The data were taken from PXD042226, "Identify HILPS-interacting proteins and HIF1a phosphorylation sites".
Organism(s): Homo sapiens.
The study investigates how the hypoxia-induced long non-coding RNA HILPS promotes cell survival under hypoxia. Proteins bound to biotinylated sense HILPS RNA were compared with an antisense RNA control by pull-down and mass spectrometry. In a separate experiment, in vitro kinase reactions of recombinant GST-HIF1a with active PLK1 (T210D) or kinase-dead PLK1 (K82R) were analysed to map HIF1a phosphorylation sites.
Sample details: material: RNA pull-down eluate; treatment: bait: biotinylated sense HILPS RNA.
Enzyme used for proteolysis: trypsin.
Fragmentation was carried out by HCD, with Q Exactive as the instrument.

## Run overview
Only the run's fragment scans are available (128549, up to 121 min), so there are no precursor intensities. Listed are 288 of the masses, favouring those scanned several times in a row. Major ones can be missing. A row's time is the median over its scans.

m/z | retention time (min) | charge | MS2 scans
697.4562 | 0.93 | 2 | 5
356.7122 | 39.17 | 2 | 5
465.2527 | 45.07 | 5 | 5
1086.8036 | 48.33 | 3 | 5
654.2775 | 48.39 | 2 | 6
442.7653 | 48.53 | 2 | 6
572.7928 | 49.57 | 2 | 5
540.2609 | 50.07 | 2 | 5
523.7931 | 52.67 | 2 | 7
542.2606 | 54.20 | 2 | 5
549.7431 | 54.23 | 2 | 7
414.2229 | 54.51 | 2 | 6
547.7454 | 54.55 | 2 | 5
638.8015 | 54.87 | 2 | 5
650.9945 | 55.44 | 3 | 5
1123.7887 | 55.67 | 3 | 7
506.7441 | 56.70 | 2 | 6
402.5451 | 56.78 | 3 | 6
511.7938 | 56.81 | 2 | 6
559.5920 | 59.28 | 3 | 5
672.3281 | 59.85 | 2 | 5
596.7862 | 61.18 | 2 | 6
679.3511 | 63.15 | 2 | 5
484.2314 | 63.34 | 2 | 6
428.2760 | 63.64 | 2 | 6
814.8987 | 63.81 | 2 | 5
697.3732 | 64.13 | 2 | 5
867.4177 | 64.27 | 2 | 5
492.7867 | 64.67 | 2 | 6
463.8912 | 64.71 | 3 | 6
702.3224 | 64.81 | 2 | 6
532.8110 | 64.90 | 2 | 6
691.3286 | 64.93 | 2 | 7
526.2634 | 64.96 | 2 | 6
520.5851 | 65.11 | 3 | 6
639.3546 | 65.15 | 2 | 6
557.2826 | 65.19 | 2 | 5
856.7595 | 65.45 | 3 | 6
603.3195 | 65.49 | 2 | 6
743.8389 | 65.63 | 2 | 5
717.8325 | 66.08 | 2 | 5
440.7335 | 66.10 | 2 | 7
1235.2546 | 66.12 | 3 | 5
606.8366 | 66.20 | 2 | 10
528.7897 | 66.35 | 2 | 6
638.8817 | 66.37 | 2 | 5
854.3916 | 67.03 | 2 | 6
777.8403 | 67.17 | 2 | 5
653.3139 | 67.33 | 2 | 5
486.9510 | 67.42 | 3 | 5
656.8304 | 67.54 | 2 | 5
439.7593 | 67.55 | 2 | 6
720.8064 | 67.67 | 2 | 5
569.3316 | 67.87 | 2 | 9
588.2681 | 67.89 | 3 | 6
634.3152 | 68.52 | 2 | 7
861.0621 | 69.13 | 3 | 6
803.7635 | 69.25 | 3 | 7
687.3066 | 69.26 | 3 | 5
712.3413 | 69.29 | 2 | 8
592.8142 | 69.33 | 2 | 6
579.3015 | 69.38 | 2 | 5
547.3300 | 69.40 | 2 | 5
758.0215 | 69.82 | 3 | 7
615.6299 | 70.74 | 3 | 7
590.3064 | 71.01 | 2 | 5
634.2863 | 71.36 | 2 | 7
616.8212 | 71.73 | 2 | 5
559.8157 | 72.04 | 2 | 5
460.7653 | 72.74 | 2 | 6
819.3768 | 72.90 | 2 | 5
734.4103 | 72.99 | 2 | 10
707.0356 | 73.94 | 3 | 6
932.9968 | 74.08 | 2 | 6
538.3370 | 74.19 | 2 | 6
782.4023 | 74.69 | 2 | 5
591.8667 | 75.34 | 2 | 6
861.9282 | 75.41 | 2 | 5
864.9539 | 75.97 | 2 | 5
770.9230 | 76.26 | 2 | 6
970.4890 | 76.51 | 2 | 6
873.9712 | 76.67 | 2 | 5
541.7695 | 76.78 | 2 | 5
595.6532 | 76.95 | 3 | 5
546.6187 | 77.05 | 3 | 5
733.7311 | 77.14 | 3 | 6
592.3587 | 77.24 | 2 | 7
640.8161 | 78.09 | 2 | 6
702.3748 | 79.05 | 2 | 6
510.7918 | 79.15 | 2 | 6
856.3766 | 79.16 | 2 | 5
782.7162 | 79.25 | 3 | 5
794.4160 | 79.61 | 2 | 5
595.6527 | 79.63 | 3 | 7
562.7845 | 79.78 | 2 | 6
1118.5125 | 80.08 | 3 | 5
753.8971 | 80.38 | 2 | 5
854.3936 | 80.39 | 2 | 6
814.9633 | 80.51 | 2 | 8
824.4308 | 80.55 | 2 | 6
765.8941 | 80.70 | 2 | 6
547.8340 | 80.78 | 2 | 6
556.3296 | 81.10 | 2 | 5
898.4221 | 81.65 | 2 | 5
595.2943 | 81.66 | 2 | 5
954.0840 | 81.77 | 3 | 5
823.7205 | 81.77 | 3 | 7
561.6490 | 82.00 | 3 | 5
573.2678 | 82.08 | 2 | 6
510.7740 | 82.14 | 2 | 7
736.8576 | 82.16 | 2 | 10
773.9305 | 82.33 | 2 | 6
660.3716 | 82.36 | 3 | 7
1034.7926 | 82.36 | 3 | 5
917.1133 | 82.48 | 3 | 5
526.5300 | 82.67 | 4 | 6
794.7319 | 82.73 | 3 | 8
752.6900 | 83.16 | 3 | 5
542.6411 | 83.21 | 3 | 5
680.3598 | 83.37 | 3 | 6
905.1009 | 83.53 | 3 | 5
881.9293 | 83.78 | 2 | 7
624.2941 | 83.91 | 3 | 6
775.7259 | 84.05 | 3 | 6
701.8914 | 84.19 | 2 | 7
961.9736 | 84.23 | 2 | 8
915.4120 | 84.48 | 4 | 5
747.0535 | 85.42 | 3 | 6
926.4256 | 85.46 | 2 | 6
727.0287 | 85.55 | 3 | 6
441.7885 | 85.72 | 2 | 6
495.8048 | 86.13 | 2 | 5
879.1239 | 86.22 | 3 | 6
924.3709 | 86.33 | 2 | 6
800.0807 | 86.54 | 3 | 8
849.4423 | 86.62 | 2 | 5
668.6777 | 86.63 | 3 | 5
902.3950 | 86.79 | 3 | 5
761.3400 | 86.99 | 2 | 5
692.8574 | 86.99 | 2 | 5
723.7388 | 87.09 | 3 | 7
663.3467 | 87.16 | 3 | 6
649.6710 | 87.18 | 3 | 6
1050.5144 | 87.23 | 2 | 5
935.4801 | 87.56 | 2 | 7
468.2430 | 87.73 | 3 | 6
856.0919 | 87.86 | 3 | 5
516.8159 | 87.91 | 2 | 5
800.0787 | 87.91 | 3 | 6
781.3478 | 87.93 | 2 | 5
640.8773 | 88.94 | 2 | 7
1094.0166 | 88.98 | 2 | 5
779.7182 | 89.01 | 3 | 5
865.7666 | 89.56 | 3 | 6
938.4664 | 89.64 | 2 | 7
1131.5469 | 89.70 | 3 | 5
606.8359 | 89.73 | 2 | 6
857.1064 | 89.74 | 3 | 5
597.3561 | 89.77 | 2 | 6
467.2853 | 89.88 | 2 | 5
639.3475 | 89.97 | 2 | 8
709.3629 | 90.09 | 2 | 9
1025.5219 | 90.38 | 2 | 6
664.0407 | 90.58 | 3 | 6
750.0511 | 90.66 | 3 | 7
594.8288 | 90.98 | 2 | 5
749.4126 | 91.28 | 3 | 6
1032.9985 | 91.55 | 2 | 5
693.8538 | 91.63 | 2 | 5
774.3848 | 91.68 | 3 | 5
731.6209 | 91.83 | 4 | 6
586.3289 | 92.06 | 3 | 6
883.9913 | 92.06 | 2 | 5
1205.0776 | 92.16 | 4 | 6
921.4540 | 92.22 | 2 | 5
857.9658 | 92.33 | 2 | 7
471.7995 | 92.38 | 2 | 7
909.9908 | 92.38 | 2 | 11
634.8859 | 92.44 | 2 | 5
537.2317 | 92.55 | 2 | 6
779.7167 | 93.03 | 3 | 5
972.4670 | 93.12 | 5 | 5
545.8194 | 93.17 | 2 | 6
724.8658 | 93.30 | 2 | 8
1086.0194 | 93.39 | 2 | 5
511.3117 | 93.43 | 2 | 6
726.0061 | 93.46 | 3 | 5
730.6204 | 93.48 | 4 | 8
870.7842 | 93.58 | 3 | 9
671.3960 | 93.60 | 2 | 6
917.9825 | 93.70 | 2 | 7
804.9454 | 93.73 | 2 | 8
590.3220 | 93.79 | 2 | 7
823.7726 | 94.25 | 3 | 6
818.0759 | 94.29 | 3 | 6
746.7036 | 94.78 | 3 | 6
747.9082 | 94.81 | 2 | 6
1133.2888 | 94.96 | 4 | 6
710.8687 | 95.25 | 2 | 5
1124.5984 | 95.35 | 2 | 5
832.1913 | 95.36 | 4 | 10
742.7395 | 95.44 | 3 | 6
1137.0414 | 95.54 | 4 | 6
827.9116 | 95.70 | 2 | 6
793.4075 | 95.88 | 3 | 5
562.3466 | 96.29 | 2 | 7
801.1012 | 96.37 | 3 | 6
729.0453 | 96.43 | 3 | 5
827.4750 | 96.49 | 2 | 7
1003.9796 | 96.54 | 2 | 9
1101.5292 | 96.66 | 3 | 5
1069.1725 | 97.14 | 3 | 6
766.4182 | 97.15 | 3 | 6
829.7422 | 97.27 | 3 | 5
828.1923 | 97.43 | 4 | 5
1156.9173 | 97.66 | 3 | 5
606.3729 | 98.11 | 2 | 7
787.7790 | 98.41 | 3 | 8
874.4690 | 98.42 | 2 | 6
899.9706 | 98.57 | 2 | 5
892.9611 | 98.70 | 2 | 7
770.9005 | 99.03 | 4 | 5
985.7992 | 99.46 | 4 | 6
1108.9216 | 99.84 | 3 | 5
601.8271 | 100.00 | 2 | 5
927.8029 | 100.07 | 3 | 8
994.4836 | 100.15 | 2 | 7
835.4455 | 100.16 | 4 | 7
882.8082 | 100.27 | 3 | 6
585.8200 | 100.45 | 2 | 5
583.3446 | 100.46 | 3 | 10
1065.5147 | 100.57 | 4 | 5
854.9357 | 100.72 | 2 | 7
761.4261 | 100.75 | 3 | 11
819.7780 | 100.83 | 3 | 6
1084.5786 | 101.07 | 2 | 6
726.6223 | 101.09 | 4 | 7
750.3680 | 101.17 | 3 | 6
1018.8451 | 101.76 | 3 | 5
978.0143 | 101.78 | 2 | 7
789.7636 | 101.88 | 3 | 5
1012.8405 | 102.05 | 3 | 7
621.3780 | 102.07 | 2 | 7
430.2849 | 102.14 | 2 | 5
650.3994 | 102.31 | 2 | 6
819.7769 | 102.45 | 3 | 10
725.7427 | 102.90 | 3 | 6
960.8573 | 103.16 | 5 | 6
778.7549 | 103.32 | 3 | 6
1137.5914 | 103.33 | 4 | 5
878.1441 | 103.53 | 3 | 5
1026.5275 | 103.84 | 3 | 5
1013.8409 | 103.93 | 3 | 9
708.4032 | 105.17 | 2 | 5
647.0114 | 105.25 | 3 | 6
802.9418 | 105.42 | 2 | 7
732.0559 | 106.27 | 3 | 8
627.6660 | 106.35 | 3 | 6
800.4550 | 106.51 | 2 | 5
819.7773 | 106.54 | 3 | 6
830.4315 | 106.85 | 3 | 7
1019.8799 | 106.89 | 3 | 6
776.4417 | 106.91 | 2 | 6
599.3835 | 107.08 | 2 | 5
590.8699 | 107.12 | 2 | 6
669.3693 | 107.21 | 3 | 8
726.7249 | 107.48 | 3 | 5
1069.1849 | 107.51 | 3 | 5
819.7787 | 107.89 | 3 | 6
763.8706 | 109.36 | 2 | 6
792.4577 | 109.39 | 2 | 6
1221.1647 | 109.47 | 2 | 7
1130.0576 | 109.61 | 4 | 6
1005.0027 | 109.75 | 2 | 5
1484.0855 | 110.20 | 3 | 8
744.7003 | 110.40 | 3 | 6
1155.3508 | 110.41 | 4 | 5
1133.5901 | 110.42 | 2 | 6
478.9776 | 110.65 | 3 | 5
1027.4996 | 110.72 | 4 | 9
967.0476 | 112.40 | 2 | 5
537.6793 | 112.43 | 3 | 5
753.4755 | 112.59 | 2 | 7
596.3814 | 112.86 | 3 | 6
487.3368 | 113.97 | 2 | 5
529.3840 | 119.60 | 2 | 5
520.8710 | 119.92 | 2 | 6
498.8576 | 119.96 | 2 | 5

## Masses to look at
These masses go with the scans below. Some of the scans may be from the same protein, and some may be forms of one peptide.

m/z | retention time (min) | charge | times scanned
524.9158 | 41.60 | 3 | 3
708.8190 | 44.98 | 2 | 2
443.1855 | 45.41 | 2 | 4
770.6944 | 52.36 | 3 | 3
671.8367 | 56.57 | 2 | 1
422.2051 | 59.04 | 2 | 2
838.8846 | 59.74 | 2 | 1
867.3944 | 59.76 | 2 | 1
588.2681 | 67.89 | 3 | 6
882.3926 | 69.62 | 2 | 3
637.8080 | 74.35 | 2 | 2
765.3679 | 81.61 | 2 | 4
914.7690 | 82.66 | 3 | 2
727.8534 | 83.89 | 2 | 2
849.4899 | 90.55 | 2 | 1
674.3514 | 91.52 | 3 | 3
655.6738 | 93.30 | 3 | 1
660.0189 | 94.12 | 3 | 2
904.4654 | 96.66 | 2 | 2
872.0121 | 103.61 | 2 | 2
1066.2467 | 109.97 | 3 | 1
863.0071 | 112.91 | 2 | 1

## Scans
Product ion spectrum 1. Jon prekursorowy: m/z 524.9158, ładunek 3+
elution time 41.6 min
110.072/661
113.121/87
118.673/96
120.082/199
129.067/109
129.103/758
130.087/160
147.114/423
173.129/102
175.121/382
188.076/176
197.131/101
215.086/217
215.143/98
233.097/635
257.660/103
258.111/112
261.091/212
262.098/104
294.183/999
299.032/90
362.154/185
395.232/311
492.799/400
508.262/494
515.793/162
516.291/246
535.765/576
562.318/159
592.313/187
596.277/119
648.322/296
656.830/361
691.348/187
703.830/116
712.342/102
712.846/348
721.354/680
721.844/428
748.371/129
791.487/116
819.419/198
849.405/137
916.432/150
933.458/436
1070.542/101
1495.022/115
Peak assignments:
- y1, 175.121
- y4, 562.318
- y5, 691.348
- y6, 819.419
- y7, 933.458
- y8, 1070.542
- y8^2, 535.765
- y9^2, 592.313
- y10^2, 656.830
- y11^2, 721.354
- b2, 261.091
- y7-NH3, 916.432
- y10-NH3^2, 648.322
- y11-H2O^2, 712.342
- y11-NH3^2, 712.846
- a2, 233.097
- int(QE), 258.111
- imm H, 110.072
What it could be: {"MEELHNQEMQKR": 0.99}
Source protein: Splicing factor, proline- and glutamine-rich (SFPQ, P23246)

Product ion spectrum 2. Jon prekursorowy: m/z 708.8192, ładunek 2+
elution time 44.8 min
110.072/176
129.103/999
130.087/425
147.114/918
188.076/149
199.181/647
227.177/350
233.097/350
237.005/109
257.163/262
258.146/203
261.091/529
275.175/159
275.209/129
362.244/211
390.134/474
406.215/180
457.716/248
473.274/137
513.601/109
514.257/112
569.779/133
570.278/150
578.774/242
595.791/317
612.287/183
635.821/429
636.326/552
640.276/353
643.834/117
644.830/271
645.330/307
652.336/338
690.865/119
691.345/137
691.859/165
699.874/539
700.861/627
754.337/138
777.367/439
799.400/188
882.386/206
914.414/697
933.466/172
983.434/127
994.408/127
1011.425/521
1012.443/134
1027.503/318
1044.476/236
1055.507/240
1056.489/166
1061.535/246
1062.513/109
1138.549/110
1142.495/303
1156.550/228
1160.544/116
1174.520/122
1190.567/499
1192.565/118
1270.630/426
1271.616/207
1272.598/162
Relative to scan 1, the neutral mass is about 156.10 Da lighter. Recurring here: that scan's b2. Moved by the same mass, divided by the ion's charge: that scan's y4 to 406.215 (y3 here), y7 to 777.367 (y6 here), y8^2 to 457.716 (y7^2 here), y9^2 to 514.257 (y8^2 here), y10^2 to 578.774 (y9^2 here).
Peak assignments:
- y1, 147.114
- y2, 275.175
- y3, 406.215
- y6, 777.367
- y7, 914.414
- y7^2, 457.716
- y8, 1027.503
- y8^2, 514.257
- y9, 1156.550
- y9^2, 578.774
- b2, 261.091
- b3, 390.134
- b5, 640.276
- b6, 754.337
- b7, 882.386
- b8, 1011.425
- y1-H2O, 129.103
- y1-NH3, 130.087
- y2-H2O, 257.163
- y2-NH3, 258.146
- y9-H2O, 1138.549
- y9-H2O^2, 569.779
- b8-NH3, 994.408
- a2, 233.097
- a5, 612.287
- a8, 983.434
- imm H, 110.072
- y9-H2O^2+i, 570.278
What it could be: {"MEELHNQEMQK": 0.99}
Source protein: Splicing factor, proline- and glutamine-rich (SFPQ, P23246)

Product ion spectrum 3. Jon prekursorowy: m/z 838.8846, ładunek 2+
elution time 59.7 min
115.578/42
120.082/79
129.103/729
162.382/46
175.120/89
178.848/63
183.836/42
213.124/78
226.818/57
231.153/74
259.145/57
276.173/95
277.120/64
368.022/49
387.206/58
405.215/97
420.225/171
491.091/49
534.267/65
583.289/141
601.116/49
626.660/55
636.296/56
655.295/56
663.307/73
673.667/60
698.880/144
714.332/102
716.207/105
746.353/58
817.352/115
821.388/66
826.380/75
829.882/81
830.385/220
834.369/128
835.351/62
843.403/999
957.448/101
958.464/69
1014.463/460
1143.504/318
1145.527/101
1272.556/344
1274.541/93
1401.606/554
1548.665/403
Peak assignments:
- y1, 175.120
- y4, 420.225
- y5, 583.289
- y6, 746.353
- y7, 843.403
- y8, 957.448
- y9, 1014.463
- y10, 1143.504
- y11, 1272.556
- y12, 1401.606
- y13, 1548.665
- b2, 276.173
- b3, 405.215
- b4, 534.267
- b5, 663.307
- b7, 834.369
- y7-NH3, 826.380
- b2-NH3, 259.145
- b3-H2O, 387.206
- b7-NH3, 817.352
- precursor-H2O^2, 829.882
- precursor-NH3^2, 830.385
- int(FE), 277.120
- imm F, 120.082
What it could be: {"KFEEEGNPYYSSAR": 0.99}
Source protein: Methylcrotonoyl-CoA carboxylase beta chain, mitochondrial (MCCC2, Q9HCC0)

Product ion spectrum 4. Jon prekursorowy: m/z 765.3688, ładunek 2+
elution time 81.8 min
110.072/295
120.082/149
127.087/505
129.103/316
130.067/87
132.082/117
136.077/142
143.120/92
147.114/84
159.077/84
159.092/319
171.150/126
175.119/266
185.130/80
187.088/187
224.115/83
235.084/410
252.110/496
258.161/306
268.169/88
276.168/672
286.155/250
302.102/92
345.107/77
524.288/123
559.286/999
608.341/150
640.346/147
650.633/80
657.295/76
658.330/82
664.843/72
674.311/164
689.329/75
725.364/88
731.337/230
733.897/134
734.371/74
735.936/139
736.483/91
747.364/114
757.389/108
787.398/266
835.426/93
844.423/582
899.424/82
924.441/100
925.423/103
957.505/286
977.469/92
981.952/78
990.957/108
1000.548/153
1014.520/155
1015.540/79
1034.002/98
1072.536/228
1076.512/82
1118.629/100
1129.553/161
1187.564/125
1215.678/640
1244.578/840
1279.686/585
Peak assignments:
- y1, 175.119
- y2, 276.168
- y5, 559.286
- y6, 731.337
- y7, 844.423
- y8, 957.505
- y9, 1014.520
- y10, 1129.553
- y11, 1244.578
- b2, 286.155
- a2, 258.161
- imm W, 159.092
What it could be: {"VWDDGIID(cam)PADTR": 0.65}
Source protein: Methylcrotonoyl-CoA carboxylase beta chain, mitochondrial (MCCC2, Q9HCC0), if the peptide is right

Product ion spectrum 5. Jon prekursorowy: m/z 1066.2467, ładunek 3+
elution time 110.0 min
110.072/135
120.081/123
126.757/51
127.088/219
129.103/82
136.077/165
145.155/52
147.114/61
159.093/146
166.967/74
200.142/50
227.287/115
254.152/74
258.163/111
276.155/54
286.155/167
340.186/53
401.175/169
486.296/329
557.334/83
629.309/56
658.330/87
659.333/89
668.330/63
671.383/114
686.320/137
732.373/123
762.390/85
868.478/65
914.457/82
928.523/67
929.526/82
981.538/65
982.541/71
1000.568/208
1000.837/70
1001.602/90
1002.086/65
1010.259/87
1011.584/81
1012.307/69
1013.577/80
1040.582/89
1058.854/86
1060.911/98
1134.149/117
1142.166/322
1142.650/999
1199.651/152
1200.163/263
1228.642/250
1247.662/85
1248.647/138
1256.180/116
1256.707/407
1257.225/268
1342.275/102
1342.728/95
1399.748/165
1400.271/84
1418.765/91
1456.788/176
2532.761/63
Peak assignments:
- y1, 147.114
- y2, 276.155
- y4, 486.296
- y5, 557.334
- y6, 671.383
- y10, 1013.577
- y12, 1247.662
- y19^2, 1000.568
- y23^2, 1199.651
- y24^2, 1256.180
- b2, 286.155
- b3, 401.175
- b6, 686.320
- y1-H2O, 129.103
- y13-H2O, 1342.728
- y14-H2O, 1399.748
- a2, 258.163
- int(PIE), 340.186
- imm F, 120.081
- imm W, 159.093
- y23^2+i, 1200.163
What it could be: {"VWDDGIIDPADTRLVLGLSFSAALNAPIEK": 0.90}
Source protein: Methylcrotonoyl-CoA carboxylase beta chain, mitochondrial (MCCC2, Q9HCC0)

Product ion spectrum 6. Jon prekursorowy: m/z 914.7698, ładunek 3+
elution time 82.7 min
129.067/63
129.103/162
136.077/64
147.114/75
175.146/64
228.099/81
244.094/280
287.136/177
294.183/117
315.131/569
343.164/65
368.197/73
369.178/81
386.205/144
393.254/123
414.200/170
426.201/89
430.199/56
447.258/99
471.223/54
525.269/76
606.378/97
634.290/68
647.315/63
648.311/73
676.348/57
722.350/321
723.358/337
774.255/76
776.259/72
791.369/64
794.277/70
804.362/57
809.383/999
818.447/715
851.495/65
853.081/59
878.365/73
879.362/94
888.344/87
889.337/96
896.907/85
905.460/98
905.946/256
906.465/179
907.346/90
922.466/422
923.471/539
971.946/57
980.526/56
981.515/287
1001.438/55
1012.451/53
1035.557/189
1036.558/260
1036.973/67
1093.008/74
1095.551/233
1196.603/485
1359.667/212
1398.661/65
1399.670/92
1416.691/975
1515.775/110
Peak assignments:
- y7, 851.495
- y8, 980.526
- y11^2, 676.348
- y16^2, 971.946
- y18^2, 1093.008
- b4, 430.199
- b14-H2O^2, 804.362
- imm Y, 136.077
What it could be: {"DAKDKLESEMEDAYHEHQANLLR": 0.90}
Source protein: Splicing factor, proline- and glutamine-rich (SFPQ, P23246)

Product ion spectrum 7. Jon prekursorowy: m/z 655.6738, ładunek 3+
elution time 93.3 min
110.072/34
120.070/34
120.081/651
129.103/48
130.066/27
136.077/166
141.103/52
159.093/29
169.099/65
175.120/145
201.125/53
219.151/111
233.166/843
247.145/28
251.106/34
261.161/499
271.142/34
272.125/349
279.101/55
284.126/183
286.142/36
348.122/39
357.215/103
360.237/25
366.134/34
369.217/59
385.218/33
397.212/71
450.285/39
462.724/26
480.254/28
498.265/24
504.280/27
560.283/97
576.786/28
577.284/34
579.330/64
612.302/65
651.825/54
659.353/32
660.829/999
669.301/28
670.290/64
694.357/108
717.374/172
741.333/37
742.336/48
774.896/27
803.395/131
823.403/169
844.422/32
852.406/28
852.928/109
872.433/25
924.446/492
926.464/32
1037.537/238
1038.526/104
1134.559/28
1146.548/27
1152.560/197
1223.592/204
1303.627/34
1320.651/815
Peak assignments:
- y1, 175.120
- y3, 450.285
- y4, 579.330
- y5, 694.357
- y6, 823.403
- y7, 924.446
- y7^2, 462.724
- y8, 1037.537
- y9, 1152.560
- y9^2, 576.786
- y10, 1223.592
- y10^2, 612.302
- y11, 1320.651
- y11^2, 660.829
- y12^2, 717.374
- y13^2, 774.896
- y14^2, 803.395
- y15^2, 852.928
- y16^2, 926.464
- b2, 261.161
- y9-H2O, 1134.559
- y11-NH3, 1303.627
- y11-H2O^2, 651.825
- y15-NH3^2, 844.422
- a2, 233.166
- int(PA-CO), 141.103
- int(PA), 169.099
- int(FV-CO), 219.151
- int(FV), 247.145
- int(VGN(deam)), 272.125
- int(PAD), 284.126
- int(GN(deam)L), 286.142
- int(N(deam)LPA), 397.212
- imm F, 120.081
- y9^2+i, 577.284
What it could be: {"LFVGN(deam)LPADITEDEFKR": 0.99}
Source protein: Splicing factor, proline- and glutamine-rich (SFPQ, P23246)

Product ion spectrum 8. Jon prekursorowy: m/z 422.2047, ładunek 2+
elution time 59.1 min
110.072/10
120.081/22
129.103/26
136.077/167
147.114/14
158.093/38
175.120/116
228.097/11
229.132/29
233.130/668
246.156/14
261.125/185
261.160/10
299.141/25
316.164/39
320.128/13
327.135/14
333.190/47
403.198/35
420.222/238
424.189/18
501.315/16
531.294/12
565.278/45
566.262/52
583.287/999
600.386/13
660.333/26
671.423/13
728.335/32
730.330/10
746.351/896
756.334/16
Against scan 3, this peptide measures about 833.36 Da lighter. Shared peaks include scan 3's y1, y4, y5 and y6.
Peak assignments:
- y1, 175.120
- y2, 246.156
- y3, 333.190
- y4, 420.222
- y5, 583.287
- y6, 746.351
- b2, 261.125
- b3, 424.189
- y1-NH3, 158.093
- y2-NH3, 229.132
- y3-NH3, 316.164
- y4-NH3, 403.198
- y5-H2O, 565.278
- y5-NH3, 566.262
- y6-H2O, 728.335
- a2, 233.130
- int(YY-CO), 299.141
- int(YY), 327.135
- imm Y, 136.077
What it could be: {"PYYSSAR": 0.99}
Source protein: Methylcrotonoyl-CoA carboxylase beta chain, mitochondrial (MCCC2, Q9HCC0)

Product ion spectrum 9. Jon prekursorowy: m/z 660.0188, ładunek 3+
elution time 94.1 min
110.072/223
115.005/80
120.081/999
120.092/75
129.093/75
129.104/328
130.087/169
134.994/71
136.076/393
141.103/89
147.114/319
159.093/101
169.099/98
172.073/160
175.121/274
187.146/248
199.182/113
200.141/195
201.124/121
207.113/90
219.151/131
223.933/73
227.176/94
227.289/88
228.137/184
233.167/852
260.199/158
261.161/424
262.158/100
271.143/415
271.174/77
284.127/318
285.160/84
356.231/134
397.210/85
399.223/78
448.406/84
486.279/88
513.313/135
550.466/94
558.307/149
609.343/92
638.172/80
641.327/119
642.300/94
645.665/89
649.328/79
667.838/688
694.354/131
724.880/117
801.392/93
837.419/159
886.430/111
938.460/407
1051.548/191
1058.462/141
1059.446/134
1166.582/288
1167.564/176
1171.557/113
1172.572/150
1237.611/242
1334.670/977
Against scan 7, the neutral mass is about 13.04 Da heavier. Shared peaks include scan 7's b2, y1 and y5.
Peak assignments:
- y1, 175.121
- y5, 694.354
- y6, 837.419
- y7, 938.460
- y8, 1051.548
- y9, 1166.582
- y10, 1237.611
- y11, 1334.670
- y11^2, 667.838
- b2, 261.161
- y14-NH3^2, 801.392
- a2, 233.167
- int(PA-CO), 141.103
- int(PA), 169.099
- int(GN), 172.073
- int(NL-CO), 200.141
- int(NL), 228.137
- int(VGN), 271.143
- int(PAD), 284.127
- int(GNL), 285.160
- int(LPAD), 397.210
- imm F, 120.081
What it could be: {"LFVGNLPADITE(me)DEFKR": 0.85}
Source protein: Splicing factor, proline- and glutamine-rich (SFPQ, P23246)

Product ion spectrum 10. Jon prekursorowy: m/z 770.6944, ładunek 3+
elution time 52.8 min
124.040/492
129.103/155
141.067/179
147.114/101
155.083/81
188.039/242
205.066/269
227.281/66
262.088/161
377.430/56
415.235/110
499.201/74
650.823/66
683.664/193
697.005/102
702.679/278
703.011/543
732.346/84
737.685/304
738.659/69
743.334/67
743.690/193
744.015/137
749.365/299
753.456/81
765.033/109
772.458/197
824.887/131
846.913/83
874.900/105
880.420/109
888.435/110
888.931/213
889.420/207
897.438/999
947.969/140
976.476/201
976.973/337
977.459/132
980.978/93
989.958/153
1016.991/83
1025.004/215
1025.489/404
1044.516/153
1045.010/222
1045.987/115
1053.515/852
Peak assignments:
- y1, 147.114
- y4, 415.235
- y16^2, 897.438
- y17^2, 947.969
- y18^2, 976.476
- y19^2, 1025.004
- y20^2, 1053.515
- y20^3, 702.679
- b2, 205.066
- b3, 262.088
- y1-H2O, 129.103
- y16-H2O^2, 888.435
- y16-NH3^2, 888.931
- y20-H2O^2, 1044.516
- y20-NH3^2, 1045.010
- b2-CH4SO, 141.067
- b6-H2O, 499.201
- b17-H2O^2, 874.900
- precursor-CH4SO^3, 749.365
- precursor-NH3^3, 765.033
- int(GP), 155.083
- y20^3+i, 703.011
- y18^2+i, 976.973
What it could be: {"GM(ox)GPGTPAGYGRGRE(me)EYEGPNK": 0.10, "GM(ox)GPGTPAGYGRGREE(me)YEGPNK": 0.10, "GM(ox)GPGTPAGYGRGREEYE(me)GPNK": 0.10, "GM(ox)GPGTPAGYGR(me)GREEYEGPNK": 0.05}
Source protein: Splicing factor, proline- and glutamine-rich (SFPQ, P23246), if the peptide is right

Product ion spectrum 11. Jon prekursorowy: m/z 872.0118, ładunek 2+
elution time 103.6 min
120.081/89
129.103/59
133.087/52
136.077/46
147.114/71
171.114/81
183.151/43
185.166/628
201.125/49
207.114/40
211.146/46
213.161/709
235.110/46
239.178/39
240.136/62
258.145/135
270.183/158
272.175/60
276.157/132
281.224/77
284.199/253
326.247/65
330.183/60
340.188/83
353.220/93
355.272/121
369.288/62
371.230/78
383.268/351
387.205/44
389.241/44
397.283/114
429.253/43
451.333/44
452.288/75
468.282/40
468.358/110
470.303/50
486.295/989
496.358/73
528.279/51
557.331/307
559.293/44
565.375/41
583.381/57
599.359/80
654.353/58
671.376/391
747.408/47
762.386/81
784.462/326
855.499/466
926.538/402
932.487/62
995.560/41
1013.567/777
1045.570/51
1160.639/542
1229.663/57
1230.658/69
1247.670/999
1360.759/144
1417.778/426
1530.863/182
Against scan 5, the neutral mass is about 1453.71 Da lighter. Recurring here: scan 5's y1, y2, y4, y5, y6, y10 and y12.
Peak assignments:
- y1, 147.114
- y2, 276.157
- y3, 389.241
- y4, 486.295
- y5, 557.331
- y6, 671.376
- y7, 784.462
- y8, 855.499
- y9, 926.538
- y10, 1013.567
- y11, 1160.639
- y12, 1247.670
- y13, 1360.759
- y14, 1417.778
- y15, 1530.863
- b2, 213.161
- b3, 326.247
- b4, 383.268
- b6, 583.381
- y1-H2O, 129.103
- y2-H2O, 258.145
- y3-H2O, 371.230
- y4-H2O, 468.282
- y6-NH3, 654.353
- y10-H2O, 995.560
- y12-H2O, 1229.663
- b6-H2O, 565.375
- a2, 185.166
- a4, 355.272
- int(LG), 171.114
- int(PI-CO), 183.151
- int(LS), 201.125
- int(SF-CO), 207.114
- int(PI), 211.146
- int(SF), 235.110
- int(VLG), 270.183
- int(LGL), 284.199
- int(PIE), 340.188
- imm F, 120.081
- y12-H2O+i, 1230.658
What it could be: {"LVLGLSFSAALNAPIEK": 0.99}
Source protein: Methylcrotonoyl-CoA carboxylase beta chain, mitochondrial (MCCC2, Q9HCC0)

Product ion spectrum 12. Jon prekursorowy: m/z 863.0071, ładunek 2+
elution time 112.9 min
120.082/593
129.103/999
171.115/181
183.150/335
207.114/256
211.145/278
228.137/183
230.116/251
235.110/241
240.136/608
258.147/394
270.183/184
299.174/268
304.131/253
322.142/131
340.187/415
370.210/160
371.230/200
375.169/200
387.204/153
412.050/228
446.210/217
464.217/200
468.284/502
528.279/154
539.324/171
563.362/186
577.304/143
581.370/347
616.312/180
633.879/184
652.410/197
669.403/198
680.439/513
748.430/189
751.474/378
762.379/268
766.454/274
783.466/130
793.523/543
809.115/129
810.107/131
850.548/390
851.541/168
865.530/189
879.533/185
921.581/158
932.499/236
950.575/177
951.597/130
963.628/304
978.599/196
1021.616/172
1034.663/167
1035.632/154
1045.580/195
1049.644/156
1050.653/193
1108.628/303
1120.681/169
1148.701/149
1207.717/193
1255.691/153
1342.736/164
Peak assignments: none made
What it could be: unknown

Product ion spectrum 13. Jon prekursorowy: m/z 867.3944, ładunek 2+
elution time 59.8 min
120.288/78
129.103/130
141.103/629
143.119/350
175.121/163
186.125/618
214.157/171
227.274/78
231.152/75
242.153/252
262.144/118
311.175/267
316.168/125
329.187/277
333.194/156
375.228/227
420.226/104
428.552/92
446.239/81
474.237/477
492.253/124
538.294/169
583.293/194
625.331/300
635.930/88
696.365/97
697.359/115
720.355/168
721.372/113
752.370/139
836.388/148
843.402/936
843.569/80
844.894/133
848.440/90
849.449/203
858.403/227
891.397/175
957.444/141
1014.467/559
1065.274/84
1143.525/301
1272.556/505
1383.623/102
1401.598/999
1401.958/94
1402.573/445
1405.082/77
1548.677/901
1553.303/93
Relative to scan 3, this peptide measures about 57.02 Da heavier. Shared peaks include that scan's y4, y5, y7, y8, y9, y10, y11 and y13. Moved by the same mass: that scan's b2 to 333.194, b7 to 891.397.
Peak assignments:
- y1, 175.121
- y4, 420.226
- y5, 583.293
- y7, 843.402
- y8, 957.444
- y9, 1014.467
- y10, 1143.525
- y11, 1272.556
- y13, 1548.677
- b1, 186.125
- b2, 333.194
- b7, 891.397
- b11, 1401.598
- b2-NH3, 316.168
- precursor-H2O^2, 858.403
What it could be: {"(cam)-KFEEEGNPYYSSAR": 0.55, "K(cam)FEEEGNPYYSSAR": 0.30}
Source protein: Methylcrotonoyl-CoA carboxylase beta chain, mitochondrial (MCCC2, Q9HCC0)

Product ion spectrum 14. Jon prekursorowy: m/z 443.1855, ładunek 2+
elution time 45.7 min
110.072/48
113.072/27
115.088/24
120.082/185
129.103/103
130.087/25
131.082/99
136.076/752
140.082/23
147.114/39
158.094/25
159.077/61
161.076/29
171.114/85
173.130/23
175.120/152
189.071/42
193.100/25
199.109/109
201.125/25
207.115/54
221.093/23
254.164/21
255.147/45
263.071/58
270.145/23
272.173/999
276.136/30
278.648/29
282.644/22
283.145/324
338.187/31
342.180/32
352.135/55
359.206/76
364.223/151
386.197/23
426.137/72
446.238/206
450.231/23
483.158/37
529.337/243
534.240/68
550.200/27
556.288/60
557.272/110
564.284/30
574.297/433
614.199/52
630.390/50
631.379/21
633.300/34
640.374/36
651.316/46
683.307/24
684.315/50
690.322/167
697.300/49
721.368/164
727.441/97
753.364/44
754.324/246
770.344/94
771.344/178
Peak assignments:
- y1, 175.120
- y2, 272.173
- y4, 534.240
- y5, 697.300
- y6, 754.324
- b2, 189.071
- b3, 352.135
- b5, 614.199
- y1-NH3, 158.094
- y2-H2O, 254.164
- y2-NH3, 255.147
- y5-CH4SO, 633.300
- y6-CH4SO, 690.322
- b5-CH4SO, 550.200
- a2, 161.076
- int(YM(ox)D), 426.137
- int(GYM(ox)D), 483.158
- imm Y, 136.076
What it could be: {"MGYM(ox)DPR": 0.99}
Source protein: Splicing factor, proline- and glutamine-rich (SFPQ, P23246)

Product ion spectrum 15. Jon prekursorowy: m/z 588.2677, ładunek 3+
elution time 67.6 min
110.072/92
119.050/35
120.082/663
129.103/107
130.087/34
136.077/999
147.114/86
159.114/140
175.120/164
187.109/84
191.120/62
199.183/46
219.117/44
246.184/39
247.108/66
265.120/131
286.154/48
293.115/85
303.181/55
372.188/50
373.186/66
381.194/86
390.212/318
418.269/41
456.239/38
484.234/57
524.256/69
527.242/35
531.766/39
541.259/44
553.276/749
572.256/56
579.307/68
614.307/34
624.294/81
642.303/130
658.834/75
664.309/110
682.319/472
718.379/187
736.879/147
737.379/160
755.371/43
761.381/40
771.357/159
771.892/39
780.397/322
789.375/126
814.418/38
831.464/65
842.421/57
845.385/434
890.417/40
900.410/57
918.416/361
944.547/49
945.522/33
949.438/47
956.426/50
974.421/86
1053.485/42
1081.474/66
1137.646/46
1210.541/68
Peak assignments:
- y1, 175.120
- y2, 303.181
- y3, 390.212
- y4, 553.276
- y5, 682.319
- y6, 845.385
- y7, 974.421
- b2, 219.117
- b4, 484.234
- b5, 541.259
- b6, 642.303
- b7, 789.375
- b8, 918.416
- b9, 1081.474
- b10, 1210.541
- y2-NH3, 286.154
- y3-NH3, 373.186
- y5-H2O, 664.309
- y7-H2O, 956.426
- b6-H2O, 624.294
- b7-H2O, 771.357
- b8-H2O, 900.410
- a2, 191.120
- a4, 456.239
- a6, 614.307
- a7, 761.381
- a8, 890.417
- a9, 1053.485
- int(EY-CO), 265.120
- int(EY), 293.115
- imm H, 110.072
- imm F, 120.082
- imm Y, 136.077
What it could be: {"FAQHGTFEYEYSQR": 0.99}
Source protein: Splicing factor, proline- and glutamine-rich (SFPQ, P23246)

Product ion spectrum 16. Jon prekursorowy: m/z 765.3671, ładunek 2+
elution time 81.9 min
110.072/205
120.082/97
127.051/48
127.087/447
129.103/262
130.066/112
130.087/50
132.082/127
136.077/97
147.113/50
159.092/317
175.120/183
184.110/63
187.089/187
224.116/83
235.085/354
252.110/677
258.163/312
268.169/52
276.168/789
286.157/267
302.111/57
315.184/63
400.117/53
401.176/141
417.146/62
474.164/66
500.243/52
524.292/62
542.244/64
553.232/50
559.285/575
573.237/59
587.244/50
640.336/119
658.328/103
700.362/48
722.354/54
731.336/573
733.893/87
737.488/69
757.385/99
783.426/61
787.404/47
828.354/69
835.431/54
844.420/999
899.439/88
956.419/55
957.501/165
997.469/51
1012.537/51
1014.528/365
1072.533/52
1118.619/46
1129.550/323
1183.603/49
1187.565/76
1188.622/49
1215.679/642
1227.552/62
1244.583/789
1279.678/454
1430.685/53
Peak assignments:
- y1, 175.120
- y2, 276.168
- y5, 559.285
- y6, 731.336
- y7, 844.420
- y8, 957.501
- y9, 1014.528
- y10, 1129.550
- y11, 1244.583
- b2, 286.157
- b5, 573.237
- y11-NH3, 1227.552
- a2, 258.163
- int(WDDG), 474.164
- imm W, 159.092
What it could be: {"VWDDGIID(cam)PADTR": 0.75}
Source protein: Methylcrotonoyl-CoA carboxylase beta chain, mitochondrial (MCCC2, Q9HCC0), if the peptide is right

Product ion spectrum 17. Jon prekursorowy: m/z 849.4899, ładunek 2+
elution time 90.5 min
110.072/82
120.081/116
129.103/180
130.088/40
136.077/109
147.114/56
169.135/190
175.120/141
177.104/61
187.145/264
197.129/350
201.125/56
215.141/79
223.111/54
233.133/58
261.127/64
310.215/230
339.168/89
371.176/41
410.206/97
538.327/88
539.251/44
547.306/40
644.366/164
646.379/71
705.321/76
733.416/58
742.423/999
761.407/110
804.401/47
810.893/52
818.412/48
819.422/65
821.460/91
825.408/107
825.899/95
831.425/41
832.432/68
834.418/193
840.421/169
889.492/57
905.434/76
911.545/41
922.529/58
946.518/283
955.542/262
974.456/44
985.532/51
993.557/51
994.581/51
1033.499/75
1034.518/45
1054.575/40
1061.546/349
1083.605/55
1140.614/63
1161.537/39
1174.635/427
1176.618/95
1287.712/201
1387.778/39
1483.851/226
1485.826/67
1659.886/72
Peak assignments:
- y1, 175.120
- y5, 547.306
- y6, 646.379
- y7, 761.407
- y8, 889.492
- y9, 946.518
- y10, 1061.546
- y11, 1174.635
- y12, 1287.712
- y12^2, 644.366
- y14, 1483.851
- y14^2, 742.423
- b2, 215.141
- y14-H2O^2, 733.416
- b2-H2O, 197.129
- a2, 187.145
- int(IPV), 310.215
- int(PVILD), 538.327
What it could be: {"TIPVILDGKDVVAMAR": 0.99}
Source protein: ATP-dependent RNA helicase DDX54 (DDX54, Q8TDD1)

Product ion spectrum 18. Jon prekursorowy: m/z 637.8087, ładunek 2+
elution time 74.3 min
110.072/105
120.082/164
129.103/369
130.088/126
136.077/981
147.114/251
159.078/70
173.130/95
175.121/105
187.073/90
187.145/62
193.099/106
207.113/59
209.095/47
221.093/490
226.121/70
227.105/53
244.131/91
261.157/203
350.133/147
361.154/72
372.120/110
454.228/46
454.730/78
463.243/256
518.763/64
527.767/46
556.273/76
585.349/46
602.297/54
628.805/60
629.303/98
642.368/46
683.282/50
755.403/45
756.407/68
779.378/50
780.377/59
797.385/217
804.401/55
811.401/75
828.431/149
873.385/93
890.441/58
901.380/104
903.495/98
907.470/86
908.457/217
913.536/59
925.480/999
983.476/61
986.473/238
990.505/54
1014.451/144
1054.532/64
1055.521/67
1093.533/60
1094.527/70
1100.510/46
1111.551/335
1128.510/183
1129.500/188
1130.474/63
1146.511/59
Peak assignments:
- y1, 147.114
- y2, 261.157
- y7, 828.431
- y8, 925.480
- y8^2, 463.243
- y9, 1054.532
- y9^2, 527.767
- y10, 1111.551
- y10^2, 556.273
- b2, 221.093
- b3, 350.133
- b8, 901.380
- b9, 1014.451
- b10, 1128.510
- y1-H2O, 129.103
- y1-NH3, 130.088
- y2-NH3, 244.131
- y7-NH3, 811.401
- y8-H2O, 907.470
- y8-NH3, 908.457
- y8-H2O^2, 454.228
- y8-NH3^2, 454.730
- y9-H2O^2, 518.763
- y10-H2O, 1093.533
- y10-NH3, 1094.527
- a2, 193.099
- a8, 873.385
- a10, 1100.510
- precursor-H2O^2, 628.805
- precursor-NH3^2, 629.303
- int(GE-CO), 159.078
- int(GE), 187.073
- int(EP), 227.105
- imm F, 120.082
- imm Y, 136.077
What it could be: {"YGEPGEVFINK with a sodium ion in place of a proton (+21.982 Da); the site is not settled": 0.90}
Source protein: Splicing factor, proline- and glutamine-rich (SFPQ, P23246)

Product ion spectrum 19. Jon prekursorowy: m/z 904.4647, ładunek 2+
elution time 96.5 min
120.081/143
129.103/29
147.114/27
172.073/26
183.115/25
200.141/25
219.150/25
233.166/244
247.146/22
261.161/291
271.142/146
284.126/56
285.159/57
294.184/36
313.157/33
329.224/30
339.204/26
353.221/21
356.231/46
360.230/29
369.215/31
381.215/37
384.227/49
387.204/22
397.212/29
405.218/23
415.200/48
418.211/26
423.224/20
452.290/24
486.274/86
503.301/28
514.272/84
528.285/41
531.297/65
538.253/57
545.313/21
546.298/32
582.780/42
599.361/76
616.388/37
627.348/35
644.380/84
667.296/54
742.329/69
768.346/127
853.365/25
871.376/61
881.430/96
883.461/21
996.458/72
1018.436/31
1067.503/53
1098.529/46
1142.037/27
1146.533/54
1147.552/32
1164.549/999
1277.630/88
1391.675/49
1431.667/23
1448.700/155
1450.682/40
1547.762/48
Relative to scan 9, this peptide measures about 170.12 Da lighter. Recurring here: scan 9's b2. Moved by the same mass: scan 9's y6 to 667.296 (y5 here), y7 to 768.346 (y6 here), y8 to 881.430 (y7 here), y9 to 996.458 (y8 here), y10 to 1067.503 (y9 here).
Peak assignments:
- y1, 147.114
- y2, 294.184
- y3, 423.224
- y4, 538.253
- y5, 667.296
- y6, 768.346
- y7, 881.430
- y8, 996.458
- y9, 1067.503
- y10, 1164.549
- y10^2, 582.780
- y11, 1277.630
- y12, 1391.675
- y13, 1448.700
- y14, 1547.762
- b2, 261.161
- b3, 360.230
- b5, 531.297
- b6, 644.380
- y1-H2O, 129.103
- y3-H2O, 405.218
- y10-H2O, 1146.533
- y13-NH3, 1431.667
- b5-NH3, 514.272
- b6-NH3, 627.348
- a2, 233.166
- a5, 503.301
- a6, 616.388
- int(GN), 172.073
- int(FV-CO), 219.150
- int(FV), 247.146
- int(VGN), 271.142
- int(PAD), 284.126
- int(GNL), 285.159
- int(VGNL), 384.227
- int(LPAD), 397.212
- int(FVGN), 418.211
- imm F, 120.081
What it could be: {"LFVGNLPADITEDEFK": 0.99}
Source protein: Splicing factor, proline- and glutamine-rich (SFPQ, P23246)

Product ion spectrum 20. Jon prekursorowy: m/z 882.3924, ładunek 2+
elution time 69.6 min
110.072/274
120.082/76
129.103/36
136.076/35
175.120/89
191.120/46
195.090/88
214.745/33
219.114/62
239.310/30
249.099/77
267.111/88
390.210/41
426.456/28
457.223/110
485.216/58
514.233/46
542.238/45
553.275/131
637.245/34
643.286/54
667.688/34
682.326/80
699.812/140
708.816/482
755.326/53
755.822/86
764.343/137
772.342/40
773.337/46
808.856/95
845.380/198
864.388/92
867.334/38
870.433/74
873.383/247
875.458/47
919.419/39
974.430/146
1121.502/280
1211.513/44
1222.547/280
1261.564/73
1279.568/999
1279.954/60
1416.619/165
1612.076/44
Relative to scan 15, this peptide measures about 0.99 Da heavier. Shared peaks include that scan's b2, y1, y3, y4, y5, y6 and y7. Moved by the same mass: scan 15's b4 to 485.216, b5 to 542.238, b6 to 643.286, b10 to 1211.513.
Peak assignments:
- y1, 175.120
- y3, 390.210
- y4, 553.275
- y5, 682.326
- y6, 845.380
- y7, 974.430
- y8, 1121.502
- y9, 1222.547
- y10, 1279.568
- y11, 1416.619
- y11^2, 708.816
- y12^2, 773.337
- y13^2, 808.856
- b2, 219.114
- b4, 485.216
- b5, 542.238
- b6, 643.286
- b10, 1211.513
- y10-H2O, 1261.564
- y11-H2O^2, 699.812
- y12-H2O^2, 764.343
- b7-H2O, 772.342
- a2, 191.120
- a4, 457.223
- precursor-H2O^2, 873.383
- int(HG), 195.090
- int(Q(deam)H), 267.111
- imm H, 110.072
- imm F, 120.082
- imm Y, 136.076
What it could be: {"FAQ(deam)HGTFEYEYSQR": 0.99}
Source protein: Splicing factor, proline- and glutamine-rich (SFPQ, P23246)

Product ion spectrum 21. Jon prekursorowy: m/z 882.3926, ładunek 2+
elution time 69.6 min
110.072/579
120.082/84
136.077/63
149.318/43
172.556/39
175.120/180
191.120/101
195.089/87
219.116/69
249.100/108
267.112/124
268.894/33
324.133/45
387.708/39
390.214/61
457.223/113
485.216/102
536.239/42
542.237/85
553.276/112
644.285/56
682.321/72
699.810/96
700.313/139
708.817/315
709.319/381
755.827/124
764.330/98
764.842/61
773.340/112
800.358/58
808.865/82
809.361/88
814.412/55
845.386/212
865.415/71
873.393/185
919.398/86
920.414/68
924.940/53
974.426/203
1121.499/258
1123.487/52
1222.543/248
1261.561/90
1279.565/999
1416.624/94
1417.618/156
Same precursor as scan 20 and at about the same time. Shared peaks include that scan's y7, y8, y9, y10, y11, y11^2, y12^2 and y13^2.
Peak assignments:
- y1, 175.120
- y3, 390.214
- y4, 553.276
- y5, 682.321
- y6, 845.386
- y7, 974.426
- y8, 1121.499
- y9, 1222.543
- y10, 1279.565
- y11, 1416.624
- y11^2, 708.817
- y12^2, 773.340
- y13^2, 808.865
- b2, 219.116
- b4, 485.216
- b5, 542.237
- b8, 919.398
- y10-H2O, 1261.561
- y11-H2O^2, 699.810
- y11-NH3^2, 700.313
- y12-H2O^2, 764.330
- a2, 191.120
- a4, 457.223
- precursor-H2O^2, 873.393
- int(HG), 195.089
- int(Q(deam)H), 267.112
- int(Q(deam)HG), 324.133
- imm H, 110.072
- imm F, 120.082
- imm Y, 136.077
- y11^2+i, 709.319
- y13^2+i, 809.361
- y11+i, 1417.618
What it could be: {"FAQ(deam)HGTFEYEYSQR": 0.98}
Source protein: Splicing factor, proline- and glutamine-rich (SFPQ, P23246)

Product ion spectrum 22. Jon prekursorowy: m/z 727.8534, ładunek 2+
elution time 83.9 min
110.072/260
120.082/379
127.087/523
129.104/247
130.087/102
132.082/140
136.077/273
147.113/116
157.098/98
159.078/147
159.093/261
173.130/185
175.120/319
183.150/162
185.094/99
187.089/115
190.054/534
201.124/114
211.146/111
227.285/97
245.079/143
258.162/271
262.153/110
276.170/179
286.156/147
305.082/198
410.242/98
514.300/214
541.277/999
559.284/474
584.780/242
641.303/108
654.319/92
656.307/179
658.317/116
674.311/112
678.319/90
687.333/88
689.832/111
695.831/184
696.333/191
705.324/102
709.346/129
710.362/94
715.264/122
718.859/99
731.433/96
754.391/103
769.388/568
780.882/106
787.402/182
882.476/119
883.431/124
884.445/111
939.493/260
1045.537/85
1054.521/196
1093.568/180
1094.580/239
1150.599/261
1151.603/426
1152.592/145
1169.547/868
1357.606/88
Peak assignments: none made
What it could be: not identified

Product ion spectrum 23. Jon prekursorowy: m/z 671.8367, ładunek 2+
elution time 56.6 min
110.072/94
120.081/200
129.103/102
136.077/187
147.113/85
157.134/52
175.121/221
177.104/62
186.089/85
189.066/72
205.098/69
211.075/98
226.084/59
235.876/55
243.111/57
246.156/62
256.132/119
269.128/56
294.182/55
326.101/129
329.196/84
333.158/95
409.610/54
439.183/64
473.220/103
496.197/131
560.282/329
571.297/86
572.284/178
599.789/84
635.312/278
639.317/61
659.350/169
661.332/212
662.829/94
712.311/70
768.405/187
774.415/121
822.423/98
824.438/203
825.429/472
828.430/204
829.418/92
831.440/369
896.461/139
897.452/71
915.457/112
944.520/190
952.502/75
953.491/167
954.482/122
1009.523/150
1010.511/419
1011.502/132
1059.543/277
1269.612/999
Peak assignments:
- y1, 175.121
- y3, 329.196
- y6, 572.284
- y8, 768.405
- y9, 825.429
- y10, 896.461
- y11, 953.491
- y12, 1010.511
- b2, 205.098
- b3, 333.158
- a2, 177.104
- precursor-H2O^2, 662.829
- int(GGA), 186.089
- int(GQG), 243.111
- imm F, 120.081
What it could be: {"FGQGGAGPVGGQ(deam)GPR": 0.95}
Source protein: Splicing factor, proline- and glutamine-rich (SFPQ, P23246)

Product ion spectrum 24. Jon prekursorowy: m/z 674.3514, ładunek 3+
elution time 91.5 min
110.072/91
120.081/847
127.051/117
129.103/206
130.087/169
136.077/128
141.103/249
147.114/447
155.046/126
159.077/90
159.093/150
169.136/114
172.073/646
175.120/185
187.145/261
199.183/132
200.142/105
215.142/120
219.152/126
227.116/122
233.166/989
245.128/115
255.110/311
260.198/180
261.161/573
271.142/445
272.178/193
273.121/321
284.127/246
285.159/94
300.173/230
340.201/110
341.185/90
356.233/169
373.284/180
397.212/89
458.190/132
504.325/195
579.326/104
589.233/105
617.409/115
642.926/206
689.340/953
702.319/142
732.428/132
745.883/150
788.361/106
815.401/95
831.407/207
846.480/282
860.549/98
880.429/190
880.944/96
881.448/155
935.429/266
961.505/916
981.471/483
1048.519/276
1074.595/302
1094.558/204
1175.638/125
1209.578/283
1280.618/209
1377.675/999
Peak assignments:
- y1, 175.120
- y4, 579.326
- y6, 880.429
- y7, 981.471
- y8, 1094.558
- y9, 1209.578
- y10, 1280.618
- y11, 1377.675
- y11^2, 689.340
- y12^2, 745.883
- y14^2, 831.407
- y15^2, 880.944
- b2, 261.161
- a2, 233.166
- int(VGN), 271.142
- int(PAD), 284.127
- int(GNL), 285.159
- int(LPAD), 397.212
- imm F, 120.081
- y15^2+i, 881.448
What it could be: {"LFVGNLPADITE(cam)DEFKR": 0.45, "LFVGNLPADITED(cam)EFKR": 0.25}
Source protein: Splicing factor, proline- and glutamine-rich (SFPQ, P23246), if the peptide is right

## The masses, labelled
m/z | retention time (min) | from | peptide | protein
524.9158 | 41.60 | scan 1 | MEELHNQEMQKR | SFPQ
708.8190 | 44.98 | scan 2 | MEELHNQEMQK | SFPQ
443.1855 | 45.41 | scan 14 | MGYM(ox)DPR | SFPQ
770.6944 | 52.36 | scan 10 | GM(ox)GPGTPAGYGRGRE(me)EYEGPNK (only a guess) | SFPQ, if the peptide is right
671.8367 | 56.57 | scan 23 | FGQGGAGPVGGQ(deam)GPR | SFPQ
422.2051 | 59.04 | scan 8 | PYYSSAR | MCCC2
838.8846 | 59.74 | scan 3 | KFEEEGNPYYSSAR | MCCC2
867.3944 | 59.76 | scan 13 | (cam)-KFEEEGNPYYSSAR (site uncertain) | MCCC2
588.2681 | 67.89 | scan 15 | FAQHGTFEYEYSQR | SFPQ
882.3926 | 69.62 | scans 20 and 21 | FAQ(deam)HGTFEYEYSQR | SFPQ
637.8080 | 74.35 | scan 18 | YGEPGEVFINK + a sodium ion in place of a proton (+21.982 Da) (site open) | SFPQ
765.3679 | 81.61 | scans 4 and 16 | VWDDGIID(cam)PADTR (uncertain) | MCCC2, if the peptide is right
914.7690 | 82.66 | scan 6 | DAKDKLESEMEDAYHEHQANLLR | SFPQ
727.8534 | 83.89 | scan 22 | not assigned | -
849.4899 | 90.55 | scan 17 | TIPVILDGKDVVAMAR | DDX54
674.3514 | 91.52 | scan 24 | LFVGNLPADITE(cam)DEFKR (only a guess) | SFPQ, if the peptide is right
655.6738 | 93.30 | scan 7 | LFVGN(deam)LPADITEDEFKR | SFPQ
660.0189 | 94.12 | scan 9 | LFVGNLPADITE(me)DEFKR | SFPQ
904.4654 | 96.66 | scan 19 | LFVGNLPADITEDEFK | SFPQ
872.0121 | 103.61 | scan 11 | LVLGLSFSAALNAPIEK | MCCC2
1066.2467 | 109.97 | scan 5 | VWDDGIIDPADTRLVLGLSFSAALNAPIEK | MCCC2
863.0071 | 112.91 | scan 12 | not assigned | -

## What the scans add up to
- Scans 1, 2, 6, 7, 9, 14, 15, 18, 19, 20, 21 and 23: 9 peptides of Splicing factor, proline- and glutamine-rich (SFPQ, P23246). These scans cover residues 299-315, 320-330, 480-493, 514-536, 549-560, 600-606 and 667-681 of its 707 residues. Scans 10 and 24 may belong here too.
- Scans 3, 5, 8, 11 and 13: 4 peptides of Methylcrotonoyl-CoA carboxylase beta chain, mitochondrial (MCCC2, Q9HCC0). These scans cover residues 512-555 of its 563 residues. Scans 4 and 16 may belong here too.